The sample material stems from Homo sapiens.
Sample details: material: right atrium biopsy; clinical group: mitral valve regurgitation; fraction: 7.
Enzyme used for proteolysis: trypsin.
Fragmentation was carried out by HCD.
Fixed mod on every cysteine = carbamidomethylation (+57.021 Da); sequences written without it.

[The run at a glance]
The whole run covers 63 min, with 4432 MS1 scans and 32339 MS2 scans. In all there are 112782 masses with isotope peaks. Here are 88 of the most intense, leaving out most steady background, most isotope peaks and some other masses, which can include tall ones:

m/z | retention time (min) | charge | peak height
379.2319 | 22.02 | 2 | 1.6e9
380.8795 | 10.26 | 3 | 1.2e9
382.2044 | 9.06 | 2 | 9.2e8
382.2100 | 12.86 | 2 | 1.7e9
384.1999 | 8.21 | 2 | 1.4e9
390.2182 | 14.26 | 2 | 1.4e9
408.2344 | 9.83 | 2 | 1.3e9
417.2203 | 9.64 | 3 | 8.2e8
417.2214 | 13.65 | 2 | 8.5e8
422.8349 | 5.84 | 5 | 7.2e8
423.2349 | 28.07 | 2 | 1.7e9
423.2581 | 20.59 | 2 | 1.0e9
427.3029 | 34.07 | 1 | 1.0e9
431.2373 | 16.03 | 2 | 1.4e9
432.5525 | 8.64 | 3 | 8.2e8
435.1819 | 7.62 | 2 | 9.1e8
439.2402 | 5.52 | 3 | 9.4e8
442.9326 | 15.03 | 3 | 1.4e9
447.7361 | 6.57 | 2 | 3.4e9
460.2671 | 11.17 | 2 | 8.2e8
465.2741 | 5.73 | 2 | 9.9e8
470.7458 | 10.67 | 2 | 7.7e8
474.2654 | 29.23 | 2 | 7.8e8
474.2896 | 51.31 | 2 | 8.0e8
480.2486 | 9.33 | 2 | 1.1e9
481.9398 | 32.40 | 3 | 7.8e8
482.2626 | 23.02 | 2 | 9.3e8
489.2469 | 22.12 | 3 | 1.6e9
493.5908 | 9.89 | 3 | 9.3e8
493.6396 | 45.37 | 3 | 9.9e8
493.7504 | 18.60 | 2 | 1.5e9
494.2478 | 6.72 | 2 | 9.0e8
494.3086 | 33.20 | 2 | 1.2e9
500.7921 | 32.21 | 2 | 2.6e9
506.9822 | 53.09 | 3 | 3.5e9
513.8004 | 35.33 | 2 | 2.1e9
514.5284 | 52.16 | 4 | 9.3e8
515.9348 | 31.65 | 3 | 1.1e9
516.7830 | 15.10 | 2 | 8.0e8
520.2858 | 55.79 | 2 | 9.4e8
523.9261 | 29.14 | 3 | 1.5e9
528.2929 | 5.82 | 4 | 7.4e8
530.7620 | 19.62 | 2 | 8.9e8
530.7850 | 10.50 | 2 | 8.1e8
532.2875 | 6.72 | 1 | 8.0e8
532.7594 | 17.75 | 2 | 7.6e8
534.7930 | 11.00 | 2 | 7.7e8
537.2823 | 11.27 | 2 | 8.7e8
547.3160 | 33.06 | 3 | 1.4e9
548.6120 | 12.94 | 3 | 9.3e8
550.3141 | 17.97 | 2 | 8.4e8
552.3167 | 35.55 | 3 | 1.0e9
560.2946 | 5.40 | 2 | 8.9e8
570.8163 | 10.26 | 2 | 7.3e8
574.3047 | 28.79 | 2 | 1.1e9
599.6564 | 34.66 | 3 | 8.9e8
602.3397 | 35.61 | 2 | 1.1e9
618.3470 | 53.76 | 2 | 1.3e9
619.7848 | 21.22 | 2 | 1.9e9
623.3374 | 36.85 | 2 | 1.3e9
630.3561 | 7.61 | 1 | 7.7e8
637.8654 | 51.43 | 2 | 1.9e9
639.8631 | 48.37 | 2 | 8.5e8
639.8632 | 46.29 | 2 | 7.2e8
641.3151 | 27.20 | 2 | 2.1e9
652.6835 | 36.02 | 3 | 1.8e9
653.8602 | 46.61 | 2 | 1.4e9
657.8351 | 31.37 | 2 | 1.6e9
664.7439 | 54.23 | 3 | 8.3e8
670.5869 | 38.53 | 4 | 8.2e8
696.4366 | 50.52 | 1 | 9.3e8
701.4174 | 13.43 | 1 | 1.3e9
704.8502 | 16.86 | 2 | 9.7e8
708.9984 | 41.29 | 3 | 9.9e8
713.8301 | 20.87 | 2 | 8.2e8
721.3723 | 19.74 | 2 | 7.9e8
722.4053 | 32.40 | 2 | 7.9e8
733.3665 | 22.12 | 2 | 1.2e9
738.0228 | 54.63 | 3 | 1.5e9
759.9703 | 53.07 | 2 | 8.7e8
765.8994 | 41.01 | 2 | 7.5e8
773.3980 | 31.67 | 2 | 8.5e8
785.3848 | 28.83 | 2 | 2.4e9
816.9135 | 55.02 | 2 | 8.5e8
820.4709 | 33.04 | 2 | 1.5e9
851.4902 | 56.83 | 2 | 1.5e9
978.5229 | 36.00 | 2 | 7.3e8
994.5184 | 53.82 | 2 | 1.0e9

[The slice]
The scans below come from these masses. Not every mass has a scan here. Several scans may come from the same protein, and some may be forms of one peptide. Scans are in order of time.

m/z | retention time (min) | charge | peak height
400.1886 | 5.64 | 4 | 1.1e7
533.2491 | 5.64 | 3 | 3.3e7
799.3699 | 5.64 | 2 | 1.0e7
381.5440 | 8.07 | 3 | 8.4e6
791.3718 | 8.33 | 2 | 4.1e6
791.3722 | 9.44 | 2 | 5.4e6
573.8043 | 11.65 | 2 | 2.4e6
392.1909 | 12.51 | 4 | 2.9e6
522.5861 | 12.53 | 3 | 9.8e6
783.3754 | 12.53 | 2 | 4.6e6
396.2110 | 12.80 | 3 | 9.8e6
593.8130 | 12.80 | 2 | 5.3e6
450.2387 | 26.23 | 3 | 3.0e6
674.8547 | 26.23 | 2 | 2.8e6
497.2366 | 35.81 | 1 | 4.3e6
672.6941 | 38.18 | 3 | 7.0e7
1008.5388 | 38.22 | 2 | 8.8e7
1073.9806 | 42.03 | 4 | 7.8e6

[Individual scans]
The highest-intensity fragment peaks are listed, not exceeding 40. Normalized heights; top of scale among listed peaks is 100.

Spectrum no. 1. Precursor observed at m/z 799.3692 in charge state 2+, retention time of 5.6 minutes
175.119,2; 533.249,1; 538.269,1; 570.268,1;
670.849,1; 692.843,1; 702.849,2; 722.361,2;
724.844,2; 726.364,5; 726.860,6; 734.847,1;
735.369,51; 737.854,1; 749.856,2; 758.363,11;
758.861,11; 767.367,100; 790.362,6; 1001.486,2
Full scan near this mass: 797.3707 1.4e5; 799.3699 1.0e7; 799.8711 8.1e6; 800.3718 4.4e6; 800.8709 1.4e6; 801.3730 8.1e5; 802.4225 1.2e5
Ions assigned: 175.119 y1+ +R; 570.268 y8++; 734.847 y11++ +TVE; 1001.486 b8+; 533.249 y4-CH4SO+; 538.269 y8-CH4SO++; 702.849 y11-CH4SO++; 767.367 prec-CH4SO++; 790.362 prec-H2O++
Top hit: ETVEREKEQM(ox)M(ox)R
Probability correct: 90%

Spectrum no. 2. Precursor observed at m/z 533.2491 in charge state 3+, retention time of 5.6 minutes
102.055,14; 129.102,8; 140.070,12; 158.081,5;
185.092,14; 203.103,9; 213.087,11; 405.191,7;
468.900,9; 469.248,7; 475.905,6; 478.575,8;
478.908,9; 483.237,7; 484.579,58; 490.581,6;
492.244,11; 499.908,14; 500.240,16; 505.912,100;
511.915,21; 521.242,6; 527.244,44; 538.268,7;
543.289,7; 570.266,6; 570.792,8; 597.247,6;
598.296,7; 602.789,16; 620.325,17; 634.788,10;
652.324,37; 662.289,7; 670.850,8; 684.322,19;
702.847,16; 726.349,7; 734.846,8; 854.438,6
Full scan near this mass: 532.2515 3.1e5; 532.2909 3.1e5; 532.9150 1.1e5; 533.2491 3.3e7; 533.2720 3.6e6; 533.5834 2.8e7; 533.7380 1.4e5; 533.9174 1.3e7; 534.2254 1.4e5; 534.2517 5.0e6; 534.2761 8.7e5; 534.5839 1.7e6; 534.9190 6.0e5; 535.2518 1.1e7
Ions assigned: 597.247 y4+; 570.266 y8++; 634.788 y9++ +E; 684.322 y10++ +V; 734.846 y11++ +T; 405.191 y3-CH4SO+; 662.289 y5-CH4SO+; 538.268 y8-CH4SO++; 602.789 y9-CH4SO++; 652.324 y10-CH4SO++; 702.847 y11-CH4SO++; 213.087 b2-H2O+; 854.438 b7-H2O+; 492.244 b8-H2O++; 102.055 a1+; 203.103 a2+; 511.915 prec-CH4SO+++; 527.244 prec-H2O+++; 543.289 EREK internal
Top hit: ETVEREKEQM(ox)M(ox)R
Probability correct: 90%

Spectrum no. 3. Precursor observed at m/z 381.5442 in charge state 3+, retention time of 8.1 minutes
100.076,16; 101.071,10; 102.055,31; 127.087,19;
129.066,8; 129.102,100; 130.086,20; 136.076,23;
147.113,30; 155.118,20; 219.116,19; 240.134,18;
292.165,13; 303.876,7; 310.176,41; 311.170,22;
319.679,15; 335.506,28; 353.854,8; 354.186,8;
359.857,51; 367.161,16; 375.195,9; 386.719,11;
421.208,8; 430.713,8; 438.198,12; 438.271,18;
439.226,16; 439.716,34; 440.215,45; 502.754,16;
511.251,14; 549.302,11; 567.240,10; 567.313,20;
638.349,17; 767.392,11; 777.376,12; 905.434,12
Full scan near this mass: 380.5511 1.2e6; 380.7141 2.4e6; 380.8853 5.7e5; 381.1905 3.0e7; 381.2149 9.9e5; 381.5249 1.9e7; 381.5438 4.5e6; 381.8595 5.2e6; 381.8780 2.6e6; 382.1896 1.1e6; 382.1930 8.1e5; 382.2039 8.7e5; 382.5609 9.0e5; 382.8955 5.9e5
Ions assigned: 386.719 y6-H2O++; 101.071 immonium Q; 102.055 immonium E
Top hit: (pyro)-QQLETEKKR
Probability correct: 60%
Another precursor seems to contribute: M(ox)VQEAEKYK (3+, m/z 381.19): 147.113 y1+; 310.176 y2+; 438.271 y3+; 567.313 y4+; 638.349 y5+; 767.392 y6+

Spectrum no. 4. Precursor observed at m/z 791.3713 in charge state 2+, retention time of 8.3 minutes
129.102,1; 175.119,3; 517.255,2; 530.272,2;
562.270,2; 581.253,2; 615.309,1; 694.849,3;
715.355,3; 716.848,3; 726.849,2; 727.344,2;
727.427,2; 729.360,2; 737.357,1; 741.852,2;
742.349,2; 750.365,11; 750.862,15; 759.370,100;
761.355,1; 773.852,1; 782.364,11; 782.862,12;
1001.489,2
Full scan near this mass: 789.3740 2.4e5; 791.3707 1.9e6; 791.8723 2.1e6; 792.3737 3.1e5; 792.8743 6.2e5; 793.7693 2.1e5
Ions assigned: 175.119 y1+ +R; 581.253 y4+ +QMM(ox); 562.270 y8++; 726.849 y11++ +TVE; 615.309 b5+; 1001.489 b8+ +EKE; 517.255 y4-CH4SO+; 530.272 y8-CH4SO++; 694.849 y11-CH4SO++; 759.370 prec-CH4SO++; 782.364 prec-H2O++; 782.862 prec-NH3++; 727.344 y11++ iso1
Top hit: ETVEREKEQMM(ox)R
Probability correct: 50%
Alternatives: ETVEREKEQM(ox)MR 40%

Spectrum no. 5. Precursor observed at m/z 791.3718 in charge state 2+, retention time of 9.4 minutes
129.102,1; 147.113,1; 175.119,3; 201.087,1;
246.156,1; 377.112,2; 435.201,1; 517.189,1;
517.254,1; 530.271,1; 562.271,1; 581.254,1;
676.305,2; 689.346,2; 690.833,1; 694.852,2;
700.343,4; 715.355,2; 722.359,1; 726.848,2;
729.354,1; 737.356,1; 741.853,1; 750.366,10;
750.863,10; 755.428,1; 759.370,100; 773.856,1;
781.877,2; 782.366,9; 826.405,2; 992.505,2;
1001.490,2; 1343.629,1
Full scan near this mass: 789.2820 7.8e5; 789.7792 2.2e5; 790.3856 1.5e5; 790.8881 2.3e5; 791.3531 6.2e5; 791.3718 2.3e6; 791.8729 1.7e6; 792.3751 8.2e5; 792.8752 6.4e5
Ions assigned: 175.119 y1+ +R; 581.254 y4+ +QMM(ox); 562.271 y8++; 726.848 y11++ +TVE; 1001.490 b8+; 517.254 y4-CH4SO+; 530.271 y8-CH4SO++; 694.852 y11-CH4SO++; 1343.629 b11-CH4SO+; 759.370 prec-CH4SO++; 782.366 prec-H2O++
Top hit: ETVEREKEQMM(ox)R
Probability correct: 45%
Alternatives: ETVEREKEQM(ox)MR 40%

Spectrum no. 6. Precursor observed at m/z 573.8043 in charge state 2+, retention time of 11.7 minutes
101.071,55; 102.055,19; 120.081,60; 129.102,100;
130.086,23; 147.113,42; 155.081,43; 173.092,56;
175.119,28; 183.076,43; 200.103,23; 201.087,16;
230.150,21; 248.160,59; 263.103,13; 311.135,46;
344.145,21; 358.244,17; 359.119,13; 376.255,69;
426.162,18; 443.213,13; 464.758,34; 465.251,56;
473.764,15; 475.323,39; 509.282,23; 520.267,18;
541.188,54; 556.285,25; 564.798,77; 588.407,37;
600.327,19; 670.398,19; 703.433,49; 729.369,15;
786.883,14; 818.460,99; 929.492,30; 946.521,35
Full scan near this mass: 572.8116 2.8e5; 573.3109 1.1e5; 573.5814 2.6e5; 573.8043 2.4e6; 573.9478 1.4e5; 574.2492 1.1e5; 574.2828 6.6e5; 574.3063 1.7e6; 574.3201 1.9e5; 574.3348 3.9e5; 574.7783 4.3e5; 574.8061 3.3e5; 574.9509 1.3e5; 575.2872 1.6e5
Ions assigned: 147.113 y1+ +K; 248.160 y2+ +T; 376.255 y3+ +K; 475.323 y4+ +V; 588.407 y5+ +L; 703.433 y6+ +D; 818.460 y7+ +D; 946.521 y8+ +Q; 473.764 y8++; 509.282 y9++ +A; 201.087 b2+ +EA; 129.102 y1-H2O+; 130.086 y1-NH3+; 230.150 y2-H2O+; 358.244 y3-H2O+; 929.492 y8-NH3+; 464.758 y8-H2O++; 465.251 y8-NH3++; 183.076 b2-H2O+; 311.135 b3-H2O+; 426.162 b4-H2O+; 541.188 b5-H2O+; 102.055 a1+; 173.092 a2+; 564.798 prec-H2O++; 200.103 AQ internal; 344.145 DDL internal; 359.119 QDD internal; 443.213 DDLV internal; 101.071 immonium Q
Top hit: EAQDDLVKTK
Probability correct: 99%

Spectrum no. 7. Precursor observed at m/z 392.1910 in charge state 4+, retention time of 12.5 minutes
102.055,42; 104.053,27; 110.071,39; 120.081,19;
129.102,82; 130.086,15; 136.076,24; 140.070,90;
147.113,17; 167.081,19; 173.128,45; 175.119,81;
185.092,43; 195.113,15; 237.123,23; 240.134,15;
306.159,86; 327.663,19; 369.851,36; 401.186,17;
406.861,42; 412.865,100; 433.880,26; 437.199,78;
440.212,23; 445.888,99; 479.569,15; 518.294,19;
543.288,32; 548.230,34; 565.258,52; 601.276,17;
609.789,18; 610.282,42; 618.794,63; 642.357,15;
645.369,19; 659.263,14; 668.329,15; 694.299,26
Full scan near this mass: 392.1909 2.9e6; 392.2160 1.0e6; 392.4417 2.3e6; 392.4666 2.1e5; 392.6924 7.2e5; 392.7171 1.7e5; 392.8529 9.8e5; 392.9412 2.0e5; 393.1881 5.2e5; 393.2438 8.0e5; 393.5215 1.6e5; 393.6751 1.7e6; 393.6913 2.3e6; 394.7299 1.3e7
Against scan 2, this peptide measures about 31.99 Da lighter. Moved by the same mass, divided by the ion's charge: scan 2's y4+ to 565.258, y9++ to 618.794, y10++ to 668.329.
Ions assigned: 175.119 y1+ +R; 306.159 y2+ +M; 437.199 y3+ +M; 565.258 y4+ +Q; 694.299 y5+ +E; 369.851 y8+++ +REK; 618.794 y9++ +E; 412.865 y9+++; 668.329 y10++ +V; 445.888 y10+++; 479.569 y11+++ +T; 548.230 y4-NH3+; 609.789 y9-H2O++; 610.282 y9-NH3++; 102.055 a1+; 543.288 EREK internal; 104.053 immonium M
Top hit: ETVEREKEQMMR
Probability correct: 99%

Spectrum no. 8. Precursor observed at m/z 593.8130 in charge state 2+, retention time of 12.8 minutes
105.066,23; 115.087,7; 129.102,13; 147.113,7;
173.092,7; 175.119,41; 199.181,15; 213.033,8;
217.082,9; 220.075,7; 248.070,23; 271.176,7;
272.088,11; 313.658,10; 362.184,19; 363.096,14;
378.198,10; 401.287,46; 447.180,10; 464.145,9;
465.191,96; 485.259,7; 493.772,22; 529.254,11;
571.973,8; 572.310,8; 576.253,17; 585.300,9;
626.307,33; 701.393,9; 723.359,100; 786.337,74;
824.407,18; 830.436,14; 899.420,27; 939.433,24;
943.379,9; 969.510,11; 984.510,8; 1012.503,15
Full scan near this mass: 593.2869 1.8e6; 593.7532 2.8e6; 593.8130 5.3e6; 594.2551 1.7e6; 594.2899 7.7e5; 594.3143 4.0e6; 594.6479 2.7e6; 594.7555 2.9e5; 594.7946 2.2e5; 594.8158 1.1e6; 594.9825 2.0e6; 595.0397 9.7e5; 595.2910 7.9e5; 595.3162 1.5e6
Ions assigned: 175.119 y1+ +R; 401.287 y3+ +II; 701.393 y6+ +NAD; 830.436 y7+ +E; 493.772 y8++ +R; 786.337 b7+; 899.420 b8+ +I; 1012.503 b9+ +I; 271.176 y2-NH3+; 969.510 y8-NH3+; 485.259 y8-NH3++; 173.092 a2+; 984.510 a9+; 585.300 prec-NH3++
Top hit: AERENADIIR
Probability correct: 99%
Another precursor seems to contribute: SCDTPPPCPR (2+, m/z 593.75): 248.070 b2+; 363.096 b3+; 464.145 b4+; 529.254 y4+; 626.307 y5+; 723.359 y6+; 824.407 y7+; 939.433 y8+

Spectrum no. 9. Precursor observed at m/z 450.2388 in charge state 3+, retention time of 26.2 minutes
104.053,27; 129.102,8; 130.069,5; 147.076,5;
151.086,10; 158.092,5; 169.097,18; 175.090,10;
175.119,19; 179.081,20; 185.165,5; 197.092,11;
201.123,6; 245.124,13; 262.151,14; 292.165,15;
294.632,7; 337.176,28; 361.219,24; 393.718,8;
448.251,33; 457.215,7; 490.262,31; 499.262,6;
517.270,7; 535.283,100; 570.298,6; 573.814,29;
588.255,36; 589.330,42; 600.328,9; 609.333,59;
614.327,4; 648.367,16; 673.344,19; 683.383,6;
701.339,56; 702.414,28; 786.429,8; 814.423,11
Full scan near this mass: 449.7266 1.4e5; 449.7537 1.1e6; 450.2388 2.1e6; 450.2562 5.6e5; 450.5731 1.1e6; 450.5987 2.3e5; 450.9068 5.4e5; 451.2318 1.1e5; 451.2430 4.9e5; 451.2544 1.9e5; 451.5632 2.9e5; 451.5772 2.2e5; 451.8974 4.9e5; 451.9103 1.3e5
Ions assigned: 175.119 y1+ +R; 262.151 y2+ +S; 361.219 y3+ +V; 448.251 y4+ +S; 535.283 y5+ +S; 648.367 y6+ +L; 573.814 y10++; 609.333 y11++ +A; 588.255 b5+; 294.632 b5++; 701.339 b6+ +L; 814.423 b7+ +L; 158.092 y1-NH3+; 245.124 y2-NH3+; 517.270 y5-H2O+; 600.328 y11-H2O++; 175.090 a2+; 673.344 a6+; 786.429 a7+; 201.123 LS internal; 457.215 ANRD internal; 499.262 NRDL internal; 104.053 immonium M
Top hit: MANRDLLSSVSR
Probability correct: 99%

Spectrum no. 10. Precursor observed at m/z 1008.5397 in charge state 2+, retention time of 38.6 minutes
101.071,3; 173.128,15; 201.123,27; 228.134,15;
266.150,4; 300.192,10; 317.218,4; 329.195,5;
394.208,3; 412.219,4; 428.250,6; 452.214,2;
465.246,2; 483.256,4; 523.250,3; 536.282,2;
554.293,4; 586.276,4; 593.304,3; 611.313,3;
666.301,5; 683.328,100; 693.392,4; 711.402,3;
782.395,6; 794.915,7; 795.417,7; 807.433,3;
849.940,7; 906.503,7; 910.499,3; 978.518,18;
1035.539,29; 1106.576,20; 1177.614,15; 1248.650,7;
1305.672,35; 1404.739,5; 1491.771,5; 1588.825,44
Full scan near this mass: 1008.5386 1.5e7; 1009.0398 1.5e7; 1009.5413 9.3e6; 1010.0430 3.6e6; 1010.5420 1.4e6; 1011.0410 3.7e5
Ions assigned: 329.195 y3+ +PGR; 586.276 y5+ +PC; 683.328 y6+ +P; 782.395 y7+ +V; 978.518 y9+ +PV; 1035.539 y10+ +G; 1106.576 y11+ +A; 1177.614 y12+ +A; 1248.650 y13+ +A; 1305.672 y14+ +G; 1404.739 y15+ +V; 1491.771 y16+ +S; 1588.825 y17+ +P; 794.915 y17++; 201.123 b2+ +TV; 300.192 b3+ +V; 428.250 b4+ +Q; 711.402 b7+ +PSV; 910.499 b10+ +GAA; 666.301 y6-NH3+; 849.940 y18-H2O++; 693.392 b7-H2O+; 173.128 a2+; 228.134 VQ internal; 412.219 VQPS internal; 483.256 PSVGAA internal; 101.071 immonium Q; 795.417 y17++ iso1
Top hit: TVVQPSVGAAAGPVVPPCPGR
Probability correct: 99%

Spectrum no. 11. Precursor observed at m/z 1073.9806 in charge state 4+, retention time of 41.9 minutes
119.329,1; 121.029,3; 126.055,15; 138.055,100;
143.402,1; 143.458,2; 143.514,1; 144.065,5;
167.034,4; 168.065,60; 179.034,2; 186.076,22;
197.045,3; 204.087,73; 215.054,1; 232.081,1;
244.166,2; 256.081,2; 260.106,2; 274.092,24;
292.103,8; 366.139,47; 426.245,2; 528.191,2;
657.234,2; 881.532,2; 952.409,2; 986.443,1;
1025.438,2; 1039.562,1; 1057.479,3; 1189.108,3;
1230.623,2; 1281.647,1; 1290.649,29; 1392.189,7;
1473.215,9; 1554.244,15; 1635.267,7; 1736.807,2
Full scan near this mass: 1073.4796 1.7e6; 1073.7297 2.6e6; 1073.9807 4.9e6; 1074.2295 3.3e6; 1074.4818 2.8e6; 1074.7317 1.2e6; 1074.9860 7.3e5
Ions assigned: 426.245 y4+; 881.532 y8+; 260.106 b2+ +VC; 986.443 b8+; 1057.479 b9+ +A; 1736.807 b15-NH3+; 138.055 ox HexNAc fragment; 144.065 ox HexNAc fragment; 168.065 ox HexNAc-2H2O; 186.076 ox HexNAc-H2O; 204.087 ox HexNAc; 274.092 ox NeuAc-H2O; 292.103 ox NeuAc; 366.139 ox HexHexNAc; 528.191 ox Hex2HexNAc; 657.234 ox HexHexNAcNeuAc; 1189.108 Y0++; 1290.649 Y1++; 1392.189 Y2++; 1473.215 Y3++; 1554.244 Y4++; 1635.267 Y5++
Top hit: VCQDCPLLAPLN(HexNAc4Hex5NeuAc1)DTRVVHAAK at M+2
Probability correct: 90%

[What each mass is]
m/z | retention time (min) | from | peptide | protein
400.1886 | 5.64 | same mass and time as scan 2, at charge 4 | ETVEREKEQM(ox)M(ox)R | EZR
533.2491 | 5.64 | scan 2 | ETVEREKEQM(ox)M(ox)R | EZR
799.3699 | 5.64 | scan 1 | ETVEREKEQM(ox)M(ox)R | EZR
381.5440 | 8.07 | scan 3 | (pyro)-QQLETEKKR (uncertain) | EZR, if the peptide is right
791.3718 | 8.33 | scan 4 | ETVEREKEQMM(ox)R (site uncertain) | EZR
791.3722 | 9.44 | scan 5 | ETVEREKEQMM(ox)R (site uncertain) | EZR
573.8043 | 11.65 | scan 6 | EAQDDLVKTK | EZR
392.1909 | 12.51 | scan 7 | ETVEREKEQMMR | EZR
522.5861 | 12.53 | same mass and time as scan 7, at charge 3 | ETVEREKEQMMR | EZR
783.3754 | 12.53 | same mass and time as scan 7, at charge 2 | ETVEREKEQMMR | EZR
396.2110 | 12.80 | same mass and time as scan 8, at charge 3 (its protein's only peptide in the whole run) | AERENADIIR | ATAD3A (or a close relative) (rests on one peptide)
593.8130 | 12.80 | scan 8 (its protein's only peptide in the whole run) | AERENADIIR | ATAD3A (or a close relative) (rests on one peptide)
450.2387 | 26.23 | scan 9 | MANRDLLSSVSR | ANXA7
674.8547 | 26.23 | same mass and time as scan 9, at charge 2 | MANRDLLSSVSR | ANXA7
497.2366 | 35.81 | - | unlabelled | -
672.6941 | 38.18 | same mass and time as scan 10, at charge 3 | TVVQPSVGAAAGPVVPPCPGR | AHSG
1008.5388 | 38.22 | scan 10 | TVVQPSVGAAAGPVVPPCPGR | AHSG
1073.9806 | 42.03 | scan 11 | VCQDCPLLAPLN(HexNAc4Hex5NeuAc1)DTRVVHAAK at M+2 | AHSG

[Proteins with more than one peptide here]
- Scans 1, 2, 4, 5, 6 and 7: 2 peptides of Ezrin (EZR, P15311). These scans cover residues 331-342 and 451-460 of its 586 residues. Scan 3 may belong here too.
- Scans 10 and 11: 2 peptides of Alpha-2-HS-glycoprotein (AHSG, P02765). These scans cover residues 145-165 and 341-361 of its 367 residues.